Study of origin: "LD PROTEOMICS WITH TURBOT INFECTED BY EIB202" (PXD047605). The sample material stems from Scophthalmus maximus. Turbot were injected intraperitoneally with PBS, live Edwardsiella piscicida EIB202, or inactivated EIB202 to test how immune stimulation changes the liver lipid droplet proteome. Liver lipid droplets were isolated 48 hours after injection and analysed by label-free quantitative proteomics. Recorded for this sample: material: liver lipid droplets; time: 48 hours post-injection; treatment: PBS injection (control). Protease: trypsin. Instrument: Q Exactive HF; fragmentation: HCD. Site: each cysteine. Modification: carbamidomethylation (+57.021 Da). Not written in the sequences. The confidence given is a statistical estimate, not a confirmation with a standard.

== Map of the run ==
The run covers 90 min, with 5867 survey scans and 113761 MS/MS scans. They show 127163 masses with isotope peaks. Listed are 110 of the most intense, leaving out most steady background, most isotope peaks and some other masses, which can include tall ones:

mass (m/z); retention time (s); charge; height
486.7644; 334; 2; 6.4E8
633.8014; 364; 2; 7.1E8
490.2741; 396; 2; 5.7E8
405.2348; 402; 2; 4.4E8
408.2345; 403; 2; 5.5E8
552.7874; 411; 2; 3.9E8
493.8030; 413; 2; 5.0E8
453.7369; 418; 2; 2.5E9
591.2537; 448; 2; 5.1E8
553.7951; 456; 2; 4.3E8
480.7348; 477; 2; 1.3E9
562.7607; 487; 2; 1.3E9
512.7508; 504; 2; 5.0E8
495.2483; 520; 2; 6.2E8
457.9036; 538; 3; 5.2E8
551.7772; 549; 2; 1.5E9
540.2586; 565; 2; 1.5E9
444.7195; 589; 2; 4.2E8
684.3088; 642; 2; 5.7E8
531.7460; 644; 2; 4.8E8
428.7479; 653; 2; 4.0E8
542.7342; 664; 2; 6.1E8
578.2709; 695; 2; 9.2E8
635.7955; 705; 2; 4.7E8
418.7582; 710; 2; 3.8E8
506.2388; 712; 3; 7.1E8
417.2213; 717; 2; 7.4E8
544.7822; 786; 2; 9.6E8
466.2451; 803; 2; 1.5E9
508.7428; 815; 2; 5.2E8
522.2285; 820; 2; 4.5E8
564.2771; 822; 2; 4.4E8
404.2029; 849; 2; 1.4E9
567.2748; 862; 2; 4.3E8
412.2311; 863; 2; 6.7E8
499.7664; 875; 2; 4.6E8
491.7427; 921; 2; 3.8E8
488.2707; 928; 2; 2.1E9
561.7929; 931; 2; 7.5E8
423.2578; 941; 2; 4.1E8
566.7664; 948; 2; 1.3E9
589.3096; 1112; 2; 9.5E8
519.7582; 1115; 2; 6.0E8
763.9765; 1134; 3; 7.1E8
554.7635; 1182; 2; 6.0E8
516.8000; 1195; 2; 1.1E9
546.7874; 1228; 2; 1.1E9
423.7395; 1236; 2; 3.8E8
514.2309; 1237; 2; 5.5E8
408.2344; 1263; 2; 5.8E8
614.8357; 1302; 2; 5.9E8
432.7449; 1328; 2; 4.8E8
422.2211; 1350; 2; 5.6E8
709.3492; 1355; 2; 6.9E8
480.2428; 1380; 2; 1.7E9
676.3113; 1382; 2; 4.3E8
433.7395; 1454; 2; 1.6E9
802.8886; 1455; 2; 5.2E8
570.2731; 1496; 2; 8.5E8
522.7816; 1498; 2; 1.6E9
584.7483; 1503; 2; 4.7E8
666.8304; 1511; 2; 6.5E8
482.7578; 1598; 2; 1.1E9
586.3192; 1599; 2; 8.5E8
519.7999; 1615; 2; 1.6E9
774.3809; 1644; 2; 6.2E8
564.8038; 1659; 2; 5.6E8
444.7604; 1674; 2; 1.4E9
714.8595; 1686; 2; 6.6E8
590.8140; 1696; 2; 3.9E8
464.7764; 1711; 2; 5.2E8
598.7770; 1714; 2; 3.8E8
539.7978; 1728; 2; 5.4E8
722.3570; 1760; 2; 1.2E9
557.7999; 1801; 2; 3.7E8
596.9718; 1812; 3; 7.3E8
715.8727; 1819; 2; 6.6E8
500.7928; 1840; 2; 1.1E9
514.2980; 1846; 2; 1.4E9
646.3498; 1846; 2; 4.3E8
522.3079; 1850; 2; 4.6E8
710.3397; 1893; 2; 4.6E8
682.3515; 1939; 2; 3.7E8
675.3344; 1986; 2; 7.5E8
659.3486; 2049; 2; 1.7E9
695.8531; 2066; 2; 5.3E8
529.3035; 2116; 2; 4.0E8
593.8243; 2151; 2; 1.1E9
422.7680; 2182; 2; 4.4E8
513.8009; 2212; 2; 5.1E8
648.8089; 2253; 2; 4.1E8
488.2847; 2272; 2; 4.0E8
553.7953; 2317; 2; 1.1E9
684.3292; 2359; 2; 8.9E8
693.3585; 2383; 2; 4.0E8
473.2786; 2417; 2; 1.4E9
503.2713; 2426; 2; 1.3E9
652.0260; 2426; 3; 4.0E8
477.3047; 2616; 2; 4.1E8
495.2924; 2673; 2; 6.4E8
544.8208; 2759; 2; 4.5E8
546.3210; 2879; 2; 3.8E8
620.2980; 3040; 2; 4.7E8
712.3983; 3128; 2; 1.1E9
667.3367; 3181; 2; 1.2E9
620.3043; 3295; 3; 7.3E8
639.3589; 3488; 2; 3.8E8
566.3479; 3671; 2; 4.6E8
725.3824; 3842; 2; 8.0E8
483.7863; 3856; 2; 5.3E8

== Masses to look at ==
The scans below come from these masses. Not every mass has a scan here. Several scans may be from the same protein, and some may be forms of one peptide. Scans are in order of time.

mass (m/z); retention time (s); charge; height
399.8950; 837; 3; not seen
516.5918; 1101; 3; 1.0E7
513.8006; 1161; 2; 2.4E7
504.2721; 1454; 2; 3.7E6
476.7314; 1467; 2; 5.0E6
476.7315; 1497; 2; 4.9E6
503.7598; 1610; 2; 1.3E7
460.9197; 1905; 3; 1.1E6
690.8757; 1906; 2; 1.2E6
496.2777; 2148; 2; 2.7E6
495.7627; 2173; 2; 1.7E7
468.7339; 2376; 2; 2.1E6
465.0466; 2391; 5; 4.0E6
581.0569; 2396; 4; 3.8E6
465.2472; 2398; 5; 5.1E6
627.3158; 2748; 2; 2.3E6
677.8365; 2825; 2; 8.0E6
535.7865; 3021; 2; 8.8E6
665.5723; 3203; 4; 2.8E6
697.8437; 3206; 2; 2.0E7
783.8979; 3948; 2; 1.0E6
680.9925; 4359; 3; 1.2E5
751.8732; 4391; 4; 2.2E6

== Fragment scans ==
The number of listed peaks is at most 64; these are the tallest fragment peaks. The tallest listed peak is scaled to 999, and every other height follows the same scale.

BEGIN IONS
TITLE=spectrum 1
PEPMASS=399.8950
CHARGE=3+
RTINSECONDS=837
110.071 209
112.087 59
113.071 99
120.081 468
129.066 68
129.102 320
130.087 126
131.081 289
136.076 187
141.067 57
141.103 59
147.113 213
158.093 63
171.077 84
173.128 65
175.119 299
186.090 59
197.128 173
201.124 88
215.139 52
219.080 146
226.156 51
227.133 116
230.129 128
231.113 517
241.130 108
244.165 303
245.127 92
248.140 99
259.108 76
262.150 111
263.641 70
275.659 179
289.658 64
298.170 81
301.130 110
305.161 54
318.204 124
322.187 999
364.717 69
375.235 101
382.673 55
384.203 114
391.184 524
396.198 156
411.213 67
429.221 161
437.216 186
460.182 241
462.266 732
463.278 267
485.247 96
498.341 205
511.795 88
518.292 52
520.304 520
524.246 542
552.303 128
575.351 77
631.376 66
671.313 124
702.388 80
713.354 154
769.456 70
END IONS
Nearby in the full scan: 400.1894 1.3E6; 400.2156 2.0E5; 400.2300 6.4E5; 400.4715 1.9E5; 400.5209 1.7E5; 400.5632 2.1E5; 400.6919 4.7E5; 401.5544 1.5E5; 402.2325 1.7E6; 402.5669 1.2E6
Assignments: imm R-NH3 = 112.09 | y(1)-H2O = 129.10 | y(1)-NH3 = 130.09 | y(1) = 147.11 | y(4)++ = 244.17 | b(5)++ = 263.64 | b(4)-H2O = 411.21 | b(4) = 429.22 | y(7) = 769.46
Sequence: GRQSPNANLIK
Reliability: 50%

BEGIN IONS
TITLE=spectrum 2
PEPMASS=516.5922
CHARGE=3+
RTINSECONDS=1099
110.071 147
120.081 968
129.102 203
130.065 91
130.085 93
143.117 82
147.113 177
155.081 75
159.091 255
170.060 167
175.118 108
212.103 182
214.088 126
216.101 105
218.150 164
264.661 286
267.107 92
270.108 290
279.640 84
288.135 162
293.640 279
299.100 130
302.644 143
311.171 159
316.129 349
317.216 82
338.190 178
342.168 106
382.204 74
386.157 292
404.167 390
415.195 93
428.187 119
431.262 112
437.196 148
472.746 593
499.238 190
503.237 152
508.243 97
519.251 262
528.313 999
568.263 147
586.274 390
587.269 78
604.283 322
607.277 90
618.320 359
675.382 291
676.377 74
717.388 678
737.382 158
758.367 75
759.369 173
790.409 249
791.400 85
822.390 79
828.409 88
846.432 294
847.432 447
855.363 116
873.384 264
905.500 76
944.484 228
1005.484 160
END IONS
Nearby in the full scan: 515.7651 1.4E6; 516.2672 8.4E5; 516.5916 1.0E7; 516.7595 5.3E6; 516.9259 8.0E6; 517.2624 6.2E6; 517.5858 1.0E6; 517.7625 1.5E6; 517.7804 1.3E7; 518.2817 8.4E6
Assignments: imm H = 110.07 | imm F = 120.08 | y(1)-H2O = 129.10 | y(1)-NH3 = 130.09 | y(1) = 147.11 | internal PG = 155.08 | internal PN = 212.10 | y(2) = 218.15 | y(5)++ = 264.66 | b(2) = 267.11 | internal PGD = 270.11 | b(5)-H2O++ = 293.64 | b(5)++ = 302.64 | internal PNV = 311.17 | y(3) = 317.22 | b(6)-H2O++ = 342.17 | y(11)+++ = 382.20 | b(3)-H2O = 386.16 | b(3) = 404.17 | b(8)-H2O++ = 428.19 | y(4) = 431.26 | b(8)++ = 437.20 | y(9)++ = 472.75 | b(4)-H2O = 499.24 | y(5) = 528.31 | b(5)-H2O = 586.27 | b(5) = 604.28 | b(11)-H2O++ = 607.28 | y(6) = 675.38 | y(7) = 790.41 | y(8) = 847.43 | b(8) = 873.38 | y(9) = 944.48
Sequence: EHHISPGDFPNVAK
Reliability: 99%

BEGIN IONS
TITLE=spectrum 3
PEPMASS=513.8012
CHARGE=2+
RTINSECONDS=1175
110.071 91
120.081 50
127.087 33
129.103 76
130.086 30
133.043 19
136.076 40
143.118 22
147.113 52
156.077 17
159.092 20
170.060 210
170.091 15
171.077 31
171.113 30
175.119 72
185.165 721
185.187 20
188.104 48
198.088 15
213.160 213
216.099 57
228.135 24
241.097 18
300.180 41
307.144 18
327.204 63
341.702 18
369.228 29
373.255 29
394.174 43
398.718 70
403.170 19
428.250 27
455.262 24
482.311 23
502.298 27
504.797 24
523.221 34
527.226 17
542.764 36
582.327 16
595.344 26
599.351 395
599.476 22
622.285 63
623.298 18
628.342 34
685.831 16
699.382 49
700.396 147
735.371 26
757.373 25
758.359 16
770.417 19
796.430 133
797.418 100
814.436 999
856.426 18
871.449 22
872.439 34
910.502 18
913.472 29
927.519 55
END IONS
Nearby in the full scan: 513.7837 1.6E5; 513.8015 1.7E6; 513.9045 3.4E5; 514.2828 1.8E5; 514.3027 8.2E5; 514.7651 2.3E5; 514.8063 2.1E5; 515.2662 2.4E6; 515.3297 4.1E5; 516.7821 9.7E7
Assignments: y(1) = 175.12 | a(2) = 185.17 | internal NT-CO = 188.10 | internal NT-H2O = 198.09 | b(2) = 213.16 | internal NT = 216.10 | internal IN = 228.14 | y(5)++ = 300.18 | b(3) = 327.20 | y(6)-H2O++ = 341.70 | y(3) = 373.26 | y(7)-H2O++ = 398.72 | b(4) = 428.25 | y(8)-H2O++ = 455.26 | y(4) = 502.30 | p-H2O++ = 504.80 | y(5)-NH3 = 582.33 | y(5) = 599.35 | y(6) = 700.40 | y(7)-H2O = 796.43 | y(7)-NH3 = 797.42 | y(7) = 814.44 | y(8)-NH3 = 910.50 | y(8) = 927.52
Sequence: VINTPEVVR
Reliability: 99%

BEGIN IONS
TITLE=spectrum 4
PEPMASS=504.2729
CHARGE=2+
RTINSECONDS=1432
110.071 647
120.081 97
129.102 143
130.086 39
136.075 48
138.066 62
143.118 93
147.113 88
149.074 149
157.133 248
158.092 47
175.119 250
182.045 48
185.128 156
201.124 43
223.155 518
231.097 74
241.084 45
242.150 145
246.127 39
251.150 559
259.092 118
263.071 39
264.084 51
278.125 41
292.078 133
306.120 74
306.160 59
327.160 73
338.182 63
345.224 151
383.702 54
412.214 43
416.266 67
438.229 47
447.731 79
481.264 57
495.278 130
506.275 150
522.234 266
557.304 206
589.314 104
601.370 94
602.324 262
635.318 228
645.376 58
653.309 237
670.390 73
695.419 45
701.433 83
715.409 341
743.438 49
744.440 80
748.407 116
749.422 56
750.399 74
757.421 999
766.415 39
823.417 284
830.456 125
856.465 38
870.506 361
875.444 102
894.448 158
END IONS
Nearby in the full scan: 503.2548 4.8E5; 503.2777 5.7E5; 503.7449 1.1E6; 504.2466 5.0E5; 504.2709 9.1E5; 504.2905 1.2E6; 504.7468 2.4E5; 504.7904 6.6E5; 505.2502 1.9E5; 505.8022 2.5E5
Assignments: a(2) = 157.13 | y(1)-NH3 = 158.09 | y(1) = 175.12 | b(2) = 185.13 | b(3) = 242.15 | y(5)++ = 327.16 | y(6)++ = 383.70 | y(7)++ = 412.21 | y(8)++ = 447.73 | y(4) = 506.28 | y(5)-CH4SO = 589.31 | y(5) = 653.31 | y(7) = 823.42 | y(8)-CH4SO = 830.46 | y(8) = 894.45
Sequence: IAGLM[+15.9949]AM[+15.9949]IR
Reliability: 99%

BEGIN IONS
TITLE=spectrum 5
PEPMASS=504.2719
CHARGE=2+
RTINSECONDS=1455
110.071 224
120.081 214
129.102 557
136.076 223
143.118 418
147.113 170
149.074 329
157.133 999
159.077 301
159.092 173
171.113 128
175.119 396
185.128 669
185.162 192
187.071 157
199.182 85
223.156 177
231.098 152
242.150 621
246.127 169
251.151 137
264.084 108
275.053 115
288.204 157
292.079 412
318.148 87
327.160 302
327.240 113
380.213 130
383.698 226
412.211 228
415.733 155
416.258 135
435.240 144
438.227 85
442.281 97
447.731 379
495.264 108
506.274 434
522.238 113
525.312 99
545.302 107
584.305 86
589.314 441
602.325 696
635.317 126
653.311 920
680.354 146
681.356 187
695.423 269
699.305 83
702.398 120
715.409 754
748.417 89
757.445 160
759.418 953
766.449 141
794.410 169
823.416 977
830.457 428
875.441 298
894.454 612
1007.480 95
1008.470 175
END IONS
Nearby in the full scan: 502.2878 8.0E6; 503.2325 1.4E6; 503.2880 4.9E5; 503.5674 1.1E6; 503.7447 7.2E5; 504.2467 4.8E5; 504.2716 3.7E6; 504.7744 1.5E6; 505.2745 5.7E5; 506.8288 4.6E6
Same precursor as scan 4 and at about the same time. Recurring here: that scan's y(4), y(5), y(5)++, y(6)++, y(7), y(7)++, y(8) and y(8)++.
Assignments: a(2) = 157.13 | y(1) = 175.12 | b(2) = 185.13 | b(3) = 242.15 | y(2) = 288.20 | internal GLM[+15.9949] = 318.15 | y(5)++ = 327.16 | y(7)-CH4SO++ = 380.21 | y(6)++ = 383.70 | y(7)++ = 412.21 | y(8)-CH4SO++ = 415.73 | y(3) = 435.24 | y(8)++ = 447.73 | p-H2O++ = 495.26 | y(4) = 506.27 | y(5)-CH4SO = 589.31 | y(5) = 653.31 | y(6)-CH4SO = 702.40 | y(7)-CH4SO = 759.42 | y(7) = 823.42 | y(8)-CH4SO = 830.46 | y(8) = 894.45
Sequence: IAGLM[+15.9949]AM[+15.9949]IR
Reliability: 99%

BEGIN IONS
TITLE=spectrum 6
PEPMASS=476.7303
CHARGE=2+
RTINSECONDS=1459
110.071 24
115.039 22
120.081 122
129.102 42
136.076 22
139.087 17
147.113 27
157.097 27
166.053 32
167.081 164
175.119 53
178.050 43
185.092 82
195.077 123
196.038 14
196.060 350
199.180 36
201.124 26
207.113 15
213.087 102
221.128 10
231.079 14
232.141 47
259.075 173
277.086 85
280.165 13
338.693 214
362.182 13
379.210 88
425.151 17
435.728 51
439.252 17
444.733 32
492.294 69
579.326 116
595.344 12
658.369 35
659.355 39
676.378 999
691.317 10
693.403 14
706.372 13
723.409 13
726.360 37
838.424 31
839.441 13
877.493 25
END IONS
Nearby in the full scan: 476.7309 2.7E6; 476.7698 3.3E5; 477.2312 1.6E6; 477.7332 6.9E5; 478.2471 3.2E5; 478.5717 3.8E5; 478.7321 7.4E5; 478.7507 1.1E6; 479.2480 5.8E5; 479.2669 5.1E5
Assignments: imm F = 120.08 | internal PS-CO = 157.10 | internal PS-H2O = 167.08 | y(1) = 175.12 | internal PS = 185.09 | internal SL = 201.12 | b(2)-CH4SO = 213.09 | y(2) = 232.14 | b(2)-H2O = 259.08 | b(2) = 277.09 | y(6)++ = 338.69 | y(3)-NH3 = 362.18 | y(3) = 379.21 | p-CH4SO++ = 444.73 | y(4) = 492.29 | y(5) = 579.33 | y(6)-H2O = 658.37 | y(6)-NH3 = 659.36 | y(6) = 676.38
Sequence: EM[+15.9949]PSLFGR
Reliability: 99%

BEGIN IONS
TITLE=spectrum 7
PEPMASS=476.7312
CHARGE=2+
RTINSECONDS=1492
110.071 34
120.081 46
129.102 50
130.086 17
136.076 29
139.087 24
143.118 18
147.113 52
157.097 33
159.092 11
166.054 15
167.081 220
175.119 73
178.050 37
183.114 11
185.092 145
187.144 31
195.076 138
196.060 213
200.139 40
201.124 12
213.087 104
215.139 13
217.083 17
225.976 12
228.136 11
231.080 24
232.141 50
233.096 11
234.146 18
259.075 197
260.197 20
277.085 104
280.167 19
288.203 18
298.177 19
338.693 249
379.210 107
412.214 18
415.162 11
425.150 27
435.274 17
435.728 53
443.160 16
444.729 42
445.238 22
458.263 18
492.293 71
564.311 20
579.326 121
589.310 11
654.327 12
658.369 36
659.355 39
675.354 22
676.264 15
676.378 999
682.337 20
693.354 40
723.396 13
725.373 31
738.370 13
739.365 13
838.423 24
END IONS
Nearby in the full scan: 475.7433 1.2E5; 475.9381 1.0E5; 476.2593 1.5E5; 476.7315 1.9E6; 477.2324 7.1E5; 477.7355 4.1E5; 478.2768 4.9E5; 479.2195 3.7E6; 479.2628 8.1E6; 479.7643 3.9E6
Same precursor as scan 6. Shared peaks include that scan's b(2), y(1), y(2), y(3), y(4), y(5), y(6) and y(6)++.
Assignments: imm F = 120.08 | internal PS-CO = 157.10 | internal PS-H2O = 167.08 | y(1) = 175.12 | internal SL-H2O = 183.11 | internal PS = 185.09 | internal SL = 201.12 | b(2)-CH4SO = 213.09 | y(2) = 232.14 | b(2)-H2O = 259.08 | b(2) = 277.09 | internal PSL-H2O = 280.17 | internal PSL = 298.18 | y(6)++ = 338.69 | y(3) = 379.21 | y(7)++ = 412.21 | b(4)-H2O = 443.16 | y(4) = 492.29 | y(5) = 579.33 | y(6)-H2O = 658.37 | y(6)-NH3 = 659.36 | y(6) = 676.38
Sequence: EM[+15.9949]PSLFGR
Reliability: 99%

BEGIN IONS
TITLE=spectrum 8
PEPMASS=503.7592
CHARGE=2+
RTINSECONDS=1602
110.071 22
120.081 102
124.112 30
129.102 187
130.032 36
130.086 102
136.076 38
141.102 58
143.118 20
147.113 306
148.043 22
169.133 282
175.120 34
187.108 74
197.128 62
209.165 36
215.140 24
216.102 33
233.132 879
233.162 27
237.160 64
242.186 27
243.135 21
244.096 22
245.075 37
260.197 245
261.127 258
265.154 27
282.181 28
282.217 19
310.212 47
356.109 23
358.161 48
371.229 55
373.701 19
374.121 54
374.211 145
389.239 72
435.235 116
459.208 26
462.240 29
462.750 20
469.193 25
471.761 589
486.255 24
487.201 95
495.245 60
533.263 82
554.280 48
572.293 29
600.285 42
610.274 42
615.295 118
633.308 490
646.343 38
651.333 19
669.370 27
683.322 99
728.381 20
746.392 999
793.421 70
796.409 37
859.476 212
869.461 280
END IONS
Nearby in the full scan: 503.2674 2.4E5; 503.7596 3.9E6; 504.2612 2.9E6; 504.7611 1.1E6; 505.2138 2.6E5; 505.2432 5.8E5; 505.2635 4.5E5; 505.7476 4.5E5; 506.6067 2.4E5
Assignments: y(1)-H2O = 129.10 | y(1)-NH3 = 130.09 | y(1) = 147.11 | b(2)-CH4SO = 197.13 | internal LE-CO = 215.14 | a(2) = 233.13 | y(2)-H2O = 242.19 | internal LE = 243.14 | internal ED = 245.08 | y(2) = 260.20 | b(2) = 261.13 | b(3)-CH4SO = 310.21 | internal EDE-H2O = 356.11 | internal LED = 358.16 | y(3)-H2O = 371.23 | y(6)++ = 373.70 | internal EDE = 374.12 | b(3) = 374.21 | y(3) = 389.24 | p-CH4SO++ = 471.76 | y(4)-H2O = 486.26 | internal LEDE = 487.20 | p-NH3++ = 495.25 | b(5)-CH4SO = 554.28 | y(5)-H2O = 615.30 | y(5) = 633.31 | b(6)-CH4SO = 683.32 | y(6)-H2O = 728.38 | y(6) = 746.39 | b(7)-CH4SO = 796.41 | y(7) = 859.48
Sequence: M[+15.9949]LLEDELK
Reliability: 99%

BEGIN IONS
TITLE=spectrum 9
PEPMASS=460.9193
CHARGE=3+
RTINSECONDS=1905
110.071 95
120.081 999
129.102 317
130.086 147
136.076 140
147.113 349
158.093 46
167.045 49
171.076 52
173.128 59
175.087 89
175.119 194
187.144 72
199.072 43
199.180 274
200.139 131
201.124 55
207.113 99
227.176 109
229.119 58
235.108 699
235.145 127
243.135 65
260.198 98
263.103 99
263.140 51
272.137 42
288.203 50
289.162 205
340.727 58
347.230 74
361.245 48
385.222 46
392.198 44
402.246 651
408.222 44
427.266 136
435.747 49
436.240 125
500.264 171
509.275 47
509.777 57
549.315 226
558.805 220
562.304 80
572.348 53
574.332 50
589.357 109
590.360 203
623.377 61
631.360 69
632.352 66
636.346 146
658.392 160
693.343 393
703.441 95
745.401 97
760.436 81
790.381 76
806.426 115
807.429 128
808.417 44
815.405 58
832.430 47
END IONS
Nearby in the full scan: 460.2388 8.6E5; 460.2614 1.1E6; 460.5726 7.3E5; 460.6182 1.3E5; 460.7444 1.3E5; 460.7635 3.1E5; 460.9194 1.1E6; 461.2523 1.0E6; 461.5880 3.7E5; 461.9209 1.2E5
Assignments: imm F = 120.08 | y(1)-NH3 = 158.09 | y(1) = 175.12 | y(2)-NH3 = 272.14 | y(2) = 289.16 | y(3)-NH3 = 385.22 | y(3) = 402.25 | b(4) = 427.27 | y(4) = 549.32 | b(5) = 574.33 | b(6) = 631.36 | y(5) = 636.35 | b(7) = 745.40 | y(7)-NH3 = 790.38 | b(8)-NH3 = 815.41 | b(8) = 832.43
Sequence: KLNAFGNSFLNR
Reliability: 99%

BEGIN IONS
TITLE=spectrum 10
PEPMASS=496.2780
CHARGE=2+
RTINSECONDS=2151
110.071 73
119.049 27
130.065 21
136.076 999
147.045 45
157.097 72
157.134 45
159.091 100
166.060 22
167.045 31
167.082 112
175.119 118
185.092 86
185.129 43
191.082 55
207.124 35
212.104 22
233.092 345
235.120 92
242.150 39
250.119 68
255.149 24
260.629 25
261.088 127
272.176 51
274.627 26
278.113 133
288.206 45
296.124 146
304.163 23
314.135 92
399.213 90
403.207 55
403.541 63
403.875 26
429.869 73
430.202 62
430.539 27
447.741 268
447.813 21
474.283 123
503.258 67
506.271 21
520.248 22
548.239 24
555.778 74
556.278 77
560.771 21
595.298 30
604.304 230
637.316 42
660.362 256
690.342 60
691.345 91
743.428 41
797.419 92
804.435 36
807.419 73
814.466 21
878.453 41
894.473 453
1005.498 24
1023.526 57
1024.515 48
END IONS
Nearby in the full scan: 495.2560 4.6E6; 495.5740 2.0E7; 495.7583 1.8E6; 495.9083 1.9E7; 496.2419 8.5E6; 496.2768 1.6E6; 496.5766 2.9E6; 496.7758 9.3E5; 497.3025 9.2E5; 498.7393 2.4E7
Against scan 5, the neutral mass is about 15.99 Da lighter. Shared peaks include that scan's b(2), b(3), y(1), y(2) and y(4). Moved by the same mass: that scan's y(5) to 637.32, y(7) to 807.42, y(8) to 878.45.
Assignments: a(2) = 157.13 | y(1) = 175.12 | b(2) = 185.13 | b(3) = 242.15 | y(2) = 288.21 | y(4) = 506.27 | y(5) = 637.32 | y(7)-CH4SO = 743.43 | y(7) = 807.42 | y(8)-CH4SO = 814.47 | y(8) = 878.45
Sequence: IAGLMAM[+15.9949]IR
Reliability: 80%
Lower-ranked matches: IAGLM[+15.9949]AMIR (prob. 10%)
Apparently also in the isolation window: YNPSEPHWWIR (3+, m/z 495.57): b(2) = 278.11 | y(3) = 474.28 | y(4) = 660.36 | y(5) = 797.42 | y(6) = 894.47

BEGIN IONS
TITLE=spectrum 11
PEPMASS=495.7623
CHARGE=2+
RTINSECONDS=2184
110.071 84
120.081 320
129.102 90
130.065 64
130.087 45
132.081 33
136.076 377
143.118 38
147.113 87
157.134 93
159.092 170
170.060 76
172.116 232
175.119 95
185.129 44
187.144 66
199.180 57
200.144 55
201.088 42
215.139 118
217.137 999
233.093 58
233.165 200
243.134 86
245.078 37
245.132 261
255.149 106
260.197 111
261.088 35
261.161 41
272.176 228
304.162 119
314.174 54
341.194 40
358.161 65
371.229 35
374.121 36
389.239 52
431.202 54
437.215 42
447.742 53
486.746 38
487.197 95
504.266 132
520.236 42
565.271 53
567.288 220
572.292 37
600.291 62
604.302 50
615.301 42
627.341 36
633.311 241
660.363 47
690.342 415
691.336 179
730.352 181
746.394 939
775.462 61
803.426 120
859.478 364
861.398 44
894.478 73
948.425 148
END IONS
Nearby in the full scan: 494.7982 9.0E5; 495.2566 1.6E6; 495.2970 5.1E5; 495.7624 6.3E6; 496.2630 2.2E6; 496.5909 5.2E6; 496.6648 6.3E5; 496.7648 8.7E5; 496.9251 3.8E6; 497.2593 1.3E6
Relative to scan 8, the neutral mass is about 15.99 Da lighter. Shared peaks include that scan's y(1), y(2), y(3), y(5), y(6) and y(7). Moved by the same mass: scan 8's b(2) to 245.13.
Assignments: y(1)-H2O = 129.10 | y(1)-NH3 = 130.09 | y(1) = 147.11 | a(2) = 217.14 | b(2) = 245.13 | y(2) = 260.20 | internal LED = 358.16 | y(3)-H2O = 371.23 | internal EDE = 374.12 | y(3) = 389.24 | y(4) = 504.27 | y(5)-H2O = 615.30 | y(5) = 633.31 | y(6) = 746.39 | y(7) = 859.48
Sequence: MLLEDELK
Reliability: 99%
Apparently also in the isolation window: IEAIISMYPEGHK (3+, m/z 496.59): b(2) = 243.13 | b(3) = 314.17 | y(3) = 341.19 | y(5) = 567.29 | y(6) = 730.35 | y(7) = 861.40 | y(8) = 948.43

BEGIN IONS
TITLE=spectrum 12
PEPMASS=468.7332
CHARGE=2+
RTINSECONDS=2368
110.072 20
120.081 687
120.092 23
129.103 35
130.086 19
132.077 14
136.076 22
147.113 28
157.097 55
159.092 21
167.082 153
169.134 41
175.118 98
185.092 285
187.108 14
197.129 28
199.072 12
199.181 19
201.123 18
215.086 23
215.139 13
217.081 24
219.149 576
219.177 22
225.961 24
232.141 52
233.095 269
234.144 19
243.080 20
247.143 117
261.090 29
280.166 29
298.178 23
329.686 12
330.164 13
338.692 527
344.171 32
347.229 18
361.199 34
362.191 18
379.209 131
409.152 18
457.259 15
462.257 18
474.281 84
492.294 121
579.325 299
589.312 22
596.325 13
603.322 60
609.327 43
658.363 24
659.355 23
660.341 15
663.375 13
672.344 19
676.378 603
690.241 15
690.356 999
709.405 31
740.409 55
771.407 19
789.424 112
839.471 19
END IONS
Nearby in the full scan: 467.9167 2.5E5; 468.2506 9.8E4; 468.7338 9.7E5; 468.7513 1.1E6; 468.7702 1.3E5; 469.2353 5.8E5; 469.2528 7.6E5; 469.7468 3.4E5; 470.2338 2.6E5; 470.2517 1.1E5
Compared with scan 6, the neutral mass is about 15.99 Da lighter. Recurring here: that scan's y(1), y(2), y(3), y(4), y(5), y(6) and y(6)++. Moved by the same mass: scan 6's b(2) to 261.09.
Assignments: imm F = 120.08 | internal PS-CO = 157.10 | internal PS-H2O = 167.08 | y(1) = 175.12 | internal PS = 185.09 | internal SL = 201.12 | y(2) = 232.14 | a(2) = 233.10 | b(2)-H2O = 243.08 | b(2) = 261.09 | internal PSL-H2O = 280.17 | internal PSL = 298.18 | y(6)-H2O++ = 329.69 | y(6)++ = 338.69 | y(3) = 379.21 | y(4) = 492.29 | y(5) = 579.33 | y(6)-H2O = 658.36 | y(6)-NH3 = 659.36 | y(6) = 676.38
Sequence: EMPSLFGR
Reliability: 99%
Apparently also in the isolation window: FVSELWR (2+, m/z 468.75): b(2) = 247.14 | y(2) = 361.20 | y(3) = 474.28 | y(4) = 603.32 | y(5) = 690.36 | y(6) = 789.42

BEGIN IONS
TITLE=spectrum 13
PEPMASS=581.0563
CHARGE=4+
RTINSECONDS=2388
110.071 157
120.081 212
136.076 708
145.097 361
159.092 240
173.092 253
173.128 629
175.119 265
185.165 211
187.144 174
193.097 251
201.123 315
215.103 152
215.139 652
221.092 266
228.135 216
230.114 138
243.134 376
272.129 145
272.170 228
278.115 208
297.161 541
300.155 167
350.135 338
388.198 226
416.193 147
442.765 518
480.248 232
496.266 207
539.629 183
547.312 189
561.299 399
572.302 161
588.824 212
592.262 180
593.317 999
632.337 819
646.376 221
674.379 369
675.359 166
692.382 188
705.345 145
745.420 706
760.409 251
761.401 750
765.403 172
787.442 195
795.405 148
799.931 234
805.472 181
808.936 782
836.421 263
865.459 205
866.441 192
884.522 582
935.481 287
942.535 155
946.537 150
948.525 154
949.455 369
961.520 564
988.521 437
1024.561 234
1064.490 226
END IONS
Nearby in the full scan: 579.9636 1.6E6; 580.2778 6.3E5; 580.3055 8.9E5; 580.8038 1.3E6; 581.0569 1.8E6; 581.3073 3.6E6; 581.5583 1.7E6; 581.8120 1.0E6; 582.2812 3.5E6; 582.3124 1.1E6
Assignments: imm H = 110.07 | imm Y = 136.08 | y(1) = 175.12 | a(2) = 215.14 | b(2) = 243.13 | y(5)++ = 297.16 | b(3) = 300.16 | internal EGY = 350.14 | y(4) = 496.27 | y(14)+++ = 539.63 | y(10)++ = 588.82 | b(5) = 592.26 | y(5) = 593.32 | y(6)-H2O = 674.38 | y(6)-NH3 = 675.36 | y(6) = 692.38 | b(6) = 705.35 | y(13)++ = 760.41 | y(14)-H2O++ = 799.93 | y(7) = 805.47 | y(14)++ = 808.94 | y(8) = 942.54
Sequence: LEGYELPTELPHHLVPPSHR
Reliability: 99%

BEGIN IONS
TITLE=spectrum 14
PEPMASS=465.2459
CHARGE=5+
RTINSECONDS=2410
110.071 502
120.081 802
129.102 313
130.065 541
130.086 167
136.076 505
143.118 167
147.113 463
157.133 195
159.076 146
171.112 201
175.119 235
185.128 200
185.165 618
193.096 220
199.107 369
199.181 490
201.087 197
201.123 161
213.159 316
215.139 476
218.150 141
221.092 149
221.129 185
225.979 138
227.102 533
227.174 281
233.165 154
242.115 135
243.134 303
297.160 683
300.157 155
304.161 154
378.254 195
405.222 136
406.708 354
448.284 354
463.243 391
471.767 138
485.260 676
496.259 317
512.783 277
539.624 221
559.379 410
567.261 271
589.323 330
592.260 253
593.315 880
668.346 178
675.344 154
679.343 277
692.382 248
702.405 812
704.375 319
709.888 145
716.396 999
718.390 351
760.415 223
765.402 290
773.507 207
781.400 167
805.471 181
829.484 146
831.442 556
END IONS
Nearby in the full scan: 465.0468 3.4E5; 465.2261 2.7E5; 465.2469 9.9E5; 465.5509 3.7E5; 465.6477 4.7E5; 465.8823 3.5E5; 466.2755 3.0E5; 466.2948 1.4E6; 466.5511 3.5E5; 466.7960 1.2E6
Assignments: imm H = 110.07 | imm Y = 136.08 | y(1) = 175.12 | a(2) = 215.14 | b(2) = 243.13 | y(5)++ = 297.16 | b(3) = 300.16 | y(8)++ = 471.77 | internal LPHH = 485.26 | y(4) = 496.26 | y(14)+++ = 539.62 | b(5) = 592.26 | y(5) = 593.32 | internal PTELPH = 675.34 | y(6) = 692.38 | y(12)++ = 709.89 | y(13)++ = 760.42 | y(7) = 805.47
Sequence: LEGYELPTELPHHLVPPSHR at M+1
Reliability: 99%

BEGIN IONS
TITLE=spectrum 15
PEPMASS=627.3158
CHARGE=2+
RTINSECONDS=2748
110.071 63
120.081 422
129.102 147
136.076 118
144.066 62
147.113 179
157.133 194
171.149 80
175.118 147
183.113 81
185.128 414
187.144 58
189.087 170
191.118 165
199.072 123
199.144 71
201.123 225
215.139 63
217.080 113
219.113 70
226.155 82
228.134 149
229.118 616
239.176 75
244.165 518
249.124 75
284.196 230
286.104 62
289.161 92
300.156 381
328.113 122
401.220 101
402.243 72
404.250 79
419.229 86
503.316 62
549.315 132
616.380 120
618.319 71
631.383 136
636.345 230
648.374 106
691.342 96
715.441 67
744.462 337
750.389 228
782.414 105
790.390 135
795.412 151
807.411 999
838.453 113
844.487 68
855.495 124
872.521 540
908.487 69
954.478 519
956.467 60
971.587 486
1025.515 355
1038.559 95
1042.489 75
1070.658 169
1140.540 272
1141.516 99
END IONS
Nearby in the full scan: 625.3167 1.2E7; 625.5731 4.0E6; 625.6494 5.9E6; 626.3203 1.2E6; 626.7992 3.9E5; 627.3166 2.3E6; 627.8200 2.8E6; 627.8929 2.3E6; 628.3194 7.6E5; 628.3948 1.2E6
Compared with scan 9, the neutral mass is about 127.12 Da lighter. Shared peaks include scan 9's y(1), y(2), y(3), y(4) and y(5).
Assignments: imm F = 120.08 | y(1) = 175.12 | internal AF-CO = 191.12 | a(2) = 201.12 | internal AF = 219.11 | internal LN = 228.13 | b(2) = 229.12 | y(2) = 289.16 | b(3) = 300.16 | y(3) = 402.24 | y(4) = 549.32 | y(5) = 636.35 | y(6) = 750.39 | y(7)-NH3 = 790.39 | y(7) = 807.41 | y(8) = 954.48 | y(9) = 1025.52 | y(10) = 1140.54
Sequence: LN[+0.9840]AFGNSFLNR
Reliability: 99%

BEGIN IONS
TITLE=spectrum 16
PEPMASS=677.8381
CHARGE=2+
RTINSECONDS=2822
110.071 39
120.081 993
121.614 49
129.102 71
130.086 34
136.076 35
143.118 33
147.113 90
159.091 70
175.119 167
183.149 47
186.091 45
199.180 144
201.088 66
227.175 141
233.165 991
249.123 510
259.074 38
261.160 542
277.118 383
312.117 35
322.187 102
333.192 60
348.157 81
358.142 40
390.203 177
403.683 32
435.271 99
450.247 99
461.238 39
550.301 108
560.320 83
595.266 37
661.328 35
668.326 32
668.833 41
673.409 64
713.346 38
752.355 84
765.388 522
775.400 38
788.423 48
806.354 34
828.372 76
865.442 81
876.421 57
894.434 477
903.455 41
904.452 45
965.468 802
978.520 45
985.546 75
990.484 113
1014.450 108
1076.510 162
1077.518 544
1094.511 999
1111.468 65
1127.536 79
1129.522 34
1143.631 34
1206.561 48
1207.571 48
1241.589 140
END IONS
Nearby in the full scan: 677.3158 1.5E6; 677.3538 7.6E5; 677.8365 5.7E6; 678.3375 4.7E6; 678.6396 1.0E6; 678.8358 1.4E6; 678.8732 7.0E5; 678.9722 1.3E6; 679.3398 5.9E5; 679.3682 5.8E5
Assignments: imm F = 120.08 | y(1) = 175.12 | internal EA = 201.09 | a(2) = 233.17 | internal FE-CO = 249.12 | b(2) = 261.16 | internal FE = 277.12 | y(2) = 322.19 | internal FEA = 348.16 | b(3) = 390.20 | y(3) = 435.27 | b(4) = 461.24 | y(4) = 550.30 | y(5)-NH3 = 661.33 | p-H2O++ = 668.83 | y(6) = 765.39 | y(7)-H2O = 876.42 | y(7) = 894.43 | y(8) = 965.47 | y(9)-H2O = 1076.51 | y(9) = 1094.51 | y(10) = 1241.59
Sequence: LFEAESQDLFR
Reliability: 99%
Apparently also in the isolation window: LIIWDSYTTNK (2+, m/z 677.36): y(1) = 147.11 | b(2) = 227.18 | y(6) = 713.35 | y(7) = 828.37 | y(8) = 1014.45 | y(9) = 1127.54

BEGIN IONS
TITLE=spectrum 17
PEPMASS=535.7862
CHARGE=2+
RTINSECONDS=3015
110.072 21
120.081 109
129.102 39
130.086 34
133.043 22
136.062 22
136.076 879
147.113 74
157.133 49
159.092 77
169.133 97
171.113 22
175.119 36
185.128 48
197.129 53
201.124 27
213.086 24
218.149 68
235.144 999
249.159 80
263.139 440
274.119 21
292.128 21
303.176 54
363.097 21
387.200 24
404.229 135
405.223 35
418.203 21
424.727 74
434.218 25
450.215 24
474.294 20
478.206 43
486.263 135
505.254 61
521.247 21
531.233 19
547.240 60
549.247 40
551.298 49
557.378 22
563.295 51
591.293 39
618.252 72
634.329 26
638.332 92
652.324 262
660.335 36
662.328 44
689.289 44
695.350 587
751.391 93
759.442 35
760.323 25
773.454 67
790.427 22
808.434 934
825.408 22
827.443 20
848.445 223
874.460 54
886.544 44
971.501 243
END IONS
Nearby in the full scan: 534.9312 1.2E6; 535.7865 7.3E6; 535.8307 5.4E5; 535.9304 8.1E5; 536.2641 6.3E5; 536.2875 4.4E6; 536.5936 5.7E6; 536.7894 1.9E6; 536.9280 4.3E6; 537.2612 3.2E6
Assignments: imm F = 120.08 | y(1)-H2O = 129.10 | y(1)-NH3 = 130.09 | imm Y = 136.08 | y(1) = 147.11 | imm W = 159.09 | internal LG = 171.11 | y(2)-NH3 = 201.12 | y(2) = 218.15 | a(2) = 235.14 | b(2) = 263.14 | internal GSF-H2O = 274.12 | internal GSF = 292.13 | y(3)-NH3 = 387.20 | y(3) = 404.23 | internal GSFW = 478.21 | y(4) = 551.30 | y(5) = 638.33 | y(6) = 695.35 | y(7)-H2O = 790.43 | y(7) = 808.43 | y(8) = 971.50
Sequence: VYLGSFWAK
Reliability: 99%

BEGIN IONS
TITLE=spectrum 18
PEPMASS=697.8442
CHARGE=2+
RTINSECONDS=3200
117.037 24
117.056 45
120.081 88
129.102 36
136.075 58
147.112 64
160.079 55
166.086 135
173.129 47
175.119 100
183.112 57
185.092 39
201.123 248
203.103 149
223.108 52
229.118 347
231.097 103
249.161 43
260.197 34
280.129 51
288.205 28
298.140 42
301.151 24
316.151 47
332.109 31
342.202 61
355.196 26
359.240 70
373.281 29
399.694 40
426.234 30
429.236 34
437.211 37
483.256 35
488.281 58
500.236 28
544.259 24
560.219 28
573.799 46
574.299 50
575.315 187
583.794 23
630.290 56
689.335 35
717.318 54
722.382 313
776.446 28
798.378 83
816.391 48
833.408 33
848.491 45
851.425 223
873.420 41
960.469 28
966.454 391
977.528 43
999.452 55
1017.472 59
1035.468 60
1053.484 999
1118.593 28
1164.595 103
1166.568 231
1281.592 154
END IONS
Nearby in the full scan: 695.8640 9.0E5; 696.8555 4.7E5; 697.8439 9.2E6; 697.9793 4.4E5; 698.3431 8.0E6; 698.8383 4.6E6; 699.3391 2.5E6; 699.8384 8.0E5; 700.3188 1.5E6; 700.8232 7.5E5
Assignments: imm F = 120.08 | y(1) = 175.12 | a(2) = 201.12 | b(2) = 229.12 | y(2) = 288.21 | internal DIS-H2O = 298.14 | internal DIS = 316.15 | internal SDE = 332.11 | b(3) = 342.20 | y(3) = 359.24 | b(4) = 429.24 | y(4) = 488.28 | b(5) = 544.26 | y(5) = 575.32 | y(10)++ = 583.79 | p-NH3++ = 689.34 | y(6) = 722.38 | y(7)-H2O = 833.41 | y(7) = 851.43 | y(8) = 966.45 | y(9)-H2O = 1035.47 | y(9) = 1053.48 | y(10) = 1166.57 | y(11) = 1281.59
Sequence: LDISDEFSEAIR
Reliability: 99%

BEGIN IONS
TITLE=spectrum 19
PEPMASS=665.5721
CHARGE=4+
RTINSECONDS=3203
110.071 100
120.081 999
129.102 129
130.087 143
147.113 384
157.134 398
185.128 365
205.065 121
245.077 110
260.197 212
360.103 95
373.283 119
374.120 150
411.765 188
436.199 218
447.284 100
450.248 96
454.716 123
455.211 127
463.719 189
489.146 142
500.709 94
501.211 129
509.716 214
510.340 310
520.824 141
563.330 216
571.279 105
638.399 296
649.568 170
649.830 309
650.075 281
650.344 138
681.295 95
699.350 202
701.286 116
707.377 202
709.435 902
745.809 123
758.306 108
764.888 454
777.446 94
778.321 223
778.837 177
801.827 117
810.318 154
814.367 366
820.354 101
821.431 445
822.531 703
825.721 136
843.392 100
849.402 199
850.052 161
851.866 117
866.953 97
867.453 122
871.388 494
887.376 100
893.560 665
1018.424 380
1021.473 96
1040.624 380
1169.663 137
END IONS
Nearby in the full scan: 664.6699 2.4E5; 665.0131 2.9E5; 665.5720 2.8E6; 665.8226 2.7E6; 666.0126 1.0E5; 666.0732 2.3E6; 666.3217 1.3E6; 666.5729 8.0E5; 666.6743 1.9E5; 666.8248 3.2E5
Assignments: imm H = 110.07 | imm F = 120.08 | y(1)-H2O = 129.10 | y(1)-NH3 = 130.09 | y(1) = 147.11 | a(2) = 157.13 | b(2) = 185.13 | internal GM[+15.9949] = 205.07 | internal DE = 245.08 | y(2) = 260.20 | internal DDE = 360.10 | y(3) = 373.28 | internal DEE = 374.12 | y(7)++ = 411.77 | b(8)++ = 436.20 | y(8)++ = 447.28 | internal LAQH = 450.25 | internal DDEE = 489.15 | b(9)-H2O++ = 500.71 | b(9)-NH3++ = 501.21 | b(9)++ = 509.72 | y(4) = 510.34 | y(9)++ = 520.82 | b(5) = 571.28 | y(5) = 638.40 | b(12)++ = 681.30 | b(6) = 699.35 | y(12)++ = 707.38 | y(6) = 709.44 | b(13)++ = 745.81 | y(13)++ = 764.89 | b(14)-NH3++ = 801.83 | b(14)++ = 810.32 | b(7) = 814.37 | y(14)++ = 821.43 | y(7) = 822.53 | y(21)+++ = 825.72 | a(8) = 843.39 | y(22)+++ = 849.40 | b(8) = 871.39 | y(8) = 893.56 | b(9) = 1018.42 | y(9) = 1040.62 | y(10) = 1169.66
Sequence: LADRDQDGM[+15.9949]LDDEEFALAQHLIK
Reliability: 99%

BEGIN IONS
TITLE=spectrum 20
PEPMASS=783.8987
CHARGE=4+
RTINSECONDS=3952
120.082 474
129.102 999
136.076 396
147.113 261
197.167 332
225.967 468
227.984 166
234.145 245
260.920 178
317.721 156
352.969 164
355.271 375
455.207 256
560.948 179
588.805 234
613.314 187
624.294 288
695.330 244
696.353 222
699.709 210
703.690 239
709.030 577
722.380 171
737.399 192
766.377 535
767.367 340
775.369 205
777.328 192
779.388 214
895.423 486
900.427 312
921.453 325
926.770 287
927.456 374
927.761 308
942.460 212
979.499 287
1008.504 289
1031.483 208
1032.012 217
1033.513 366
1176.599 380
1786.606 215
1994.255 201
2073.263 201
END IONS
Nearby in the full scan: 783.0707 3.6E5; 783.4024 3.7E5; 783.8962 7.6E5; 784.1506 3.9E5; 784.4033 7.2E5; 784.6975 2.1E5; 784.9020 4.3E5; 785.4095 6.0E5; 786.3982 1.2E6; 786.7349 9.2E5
Assignments: imm F = 120.08 | y(1)-H2O = 129.10 | imm Y = 136.08 | y(1) = 147.11 | y(2) = 234.15 | b(3) = 355.27 | y(11)++ = 588.81 | y(5) = 624.29 | y(6) = 695.33 | b(18)+++ = 709.03 | y(7) = 766.38 | y(20)+++ = 775.37 | p-H2O++++ = 779.39 | y(8) = 895.42 | y(16)++ = 900.43 | y(24)+++ = 926.77 | y(9) = 1008.50 | y(11) = 1176.60
Sequence: KLLPLEDTYLFHDFHSPALEAADFQSK
Reliability: 90%

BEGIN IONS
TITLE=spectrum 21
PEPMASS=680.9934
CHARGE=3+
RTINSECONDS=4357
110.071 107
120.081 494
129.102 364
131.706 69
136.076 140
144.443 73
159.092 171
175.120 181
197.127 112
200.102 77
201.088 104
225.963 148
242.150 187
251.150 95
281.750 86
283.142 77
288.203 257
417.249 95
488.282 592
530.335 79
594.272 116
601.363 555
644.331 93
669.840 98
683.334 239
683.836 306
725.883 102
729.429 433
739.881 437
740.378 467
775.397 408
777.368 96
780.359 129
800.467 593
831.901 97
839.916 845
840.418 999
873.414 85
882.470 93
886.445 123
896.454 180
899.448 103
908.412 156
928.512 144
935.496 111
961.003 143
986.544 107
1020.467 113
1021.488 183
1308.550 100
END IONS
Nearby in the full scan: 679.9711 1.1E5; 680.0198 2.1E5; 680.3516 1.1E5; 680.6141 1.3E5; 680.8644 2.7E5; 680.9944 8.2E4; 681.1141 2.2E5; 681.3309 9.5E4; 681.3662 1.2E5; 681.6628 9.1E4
Assignments: imm H = 110.07 | imm F = 120.08 | y(1)-H2O = 129.10 | imm W = 159.09 | b(2) = 251.15 | b(5) = 594.27 | y(5) = 644.33 | y(6)-H2O = 740.38 | b(6) = 780.36 | y(7) = 873.41 | b(7) = 908.41 | y(8) = 1020.47 | b(8) = 1021.49
Sequence: LHPDMWQIFDNPVDWK
Reliability: 90%
Apparently also in the isolation window: KIEGDVTEIHDQIAELQAQIAELR (4+, m/z 680.61): y(1) = 175.12 | y(2) = 288.20 | y(3) = 417.25 | y(4) = 488.28 | y(5) = 601.36 | y(6) = 729.43 | y(7) = 800.47

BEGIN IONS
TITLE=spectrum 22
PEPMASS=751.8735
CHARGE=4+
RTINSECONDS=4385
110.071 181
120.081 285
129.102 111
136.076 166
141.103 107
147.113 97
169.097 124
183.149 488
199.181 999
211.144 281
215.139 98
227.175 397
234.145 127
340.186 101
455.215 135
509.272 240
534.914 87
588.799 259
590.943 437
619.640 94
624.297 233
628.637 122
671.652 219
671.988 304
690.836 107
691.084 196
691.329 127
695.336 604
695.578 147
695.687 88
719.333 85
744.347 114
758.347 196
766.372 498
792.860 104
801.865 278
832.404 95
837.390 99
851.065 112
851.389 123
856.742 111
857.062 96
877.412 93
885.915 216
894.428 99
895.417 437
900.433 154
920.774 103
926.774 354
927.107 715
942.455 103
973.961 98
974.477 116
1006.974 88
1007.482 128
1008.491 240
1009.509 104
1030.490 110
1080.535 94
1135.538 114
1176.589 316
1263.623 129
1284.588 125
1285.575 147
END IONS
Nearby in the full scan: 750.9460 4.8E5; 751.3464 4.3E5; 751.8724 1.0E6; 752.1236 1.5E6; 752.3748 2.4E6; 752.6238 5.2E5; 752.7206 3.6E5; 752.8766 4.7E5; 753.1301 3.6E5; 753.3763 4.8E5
Relative to scan 20, the neutral mass is about 128.10 Da lighter. The peaks in common include that scan's y(5), y(6), y(7), y(8), y(9), y(11), y(11)++ and y(24)+++. Shifted by that mass: scan 20's b(3) to 227.18 (b(2) here).
Assignments: imm H = 110.07 | imm F = 120.08 | y(1)-H2O = 129.10 | imm Y = 136.08 | internal PA-CO = 141.10 | y(1) = 147.11 | internal PA = 169.10 | internal LP-CO = 183.15 | a(2) = 199.18 | internal LP = 211.14 | b(2) = 227.18 | y(2) = 234.15 | internal PLE = 340.19 | internal PLED = 455.22 | y(4) = 509.27 | y(11)++ = 588.80 | y(5) = 624.30 | y(6) = 695.34 | y(7) = 766.37 | y(8)-H2O = 877.41 | y(23)+++ = 894.43 | y(8) = 895.42 | y(24)+++ = 926.77 | y(24)+++ M+1 = 927.11 | y(17)++ = 973.96 | y(9) = 1008.49 | y(18)++ = 1030.49 | y(11) = 1176.59 | y(12) = 1263.62 | y(22)++ = 1284.59
Sequence: LLPLEDTYLFHDFHSPALEAADFQSK
Reliability: 99%

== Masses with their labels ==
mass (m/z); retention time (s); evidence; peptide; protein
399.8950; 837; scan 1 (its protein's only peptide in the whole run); GRQSPNANLIK (uncertain); stag2b, if the peptide is right (rests on one peptide)
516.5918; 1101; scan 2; EHHISPGDFPNVAK; ehd4
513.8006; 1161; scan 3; VINTPEVVR; ehd4
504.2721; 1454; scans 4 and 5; IAGLM[+15.9949]AM[+15.9949]IR; ehd4
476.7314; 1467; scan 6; EM[+15.9949]PSLFGR; ehd4
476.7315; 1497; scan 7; EM[+15.9949]PSLFGR; ehd4
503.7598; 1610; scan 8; M[+15.9949]LLEDELK; ADP-ribosylation factor (A0A2U9BW92)
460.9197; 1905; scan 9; KLNAFGNSFLNR; ehd4
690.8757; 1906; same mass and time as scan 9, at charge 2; KLNAFGNSFLNR; ehd4
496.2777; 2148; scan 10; IAGLMAM[+15.9949]IR (site uncertain); ehd4
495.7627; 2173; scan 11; MLLEDELK; ADP-ribosylation factor (A0A2U9BW92)
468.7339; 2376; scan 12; EMPSLFGR; ehd4
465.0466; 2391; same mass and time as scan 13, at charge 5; LEGYELPTELPHHLVPPSHR; ehd4
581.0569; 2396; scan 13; LEGYELPTELPHHLVPPSHR; ehd4
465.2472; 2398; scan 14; LEGYELPTELPHHLVPPSHR at M+1; ehd4
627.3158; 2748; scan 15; LN[+0.9840]AFGNSFLNR; ehd4
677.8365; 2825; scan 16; LFEAESQDLFR; ehd4
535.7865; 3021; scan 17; VYLGSFWAK; ehd4
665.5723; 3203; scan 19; LADRDQDGM[+15.9949]LDDEEFALAQHLIK; ehd4
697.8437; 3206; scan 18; LDISDEFSEAIR; ehd4
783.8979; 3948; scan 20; KLLPLEDTYLFHDFHSPALEAADFQSK; ehd4
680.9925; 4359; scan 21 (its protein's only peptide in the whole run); LHPDMWQIFDNPVDWK; plod3 (rests on one peptide)
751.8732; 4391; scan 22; LLPLEDTYLFHDFHSPALEAADFQSK; ehd4

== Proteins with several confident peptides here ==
- Scans 2, 3, 4, 5, 6, 7, 9, 10, 12, 13, 14, 15, 16, 17, 18, 19, 20 and 22: 13 peptides of EH-domain containing 4 (ehd4, A0A8D2ZMW6). These scans cover residues 32-58, 124-135, 194-205, 243-260, 270-280, 317-324, 345-358, 390-398, 487-509 and 512-531 of its 540 residues.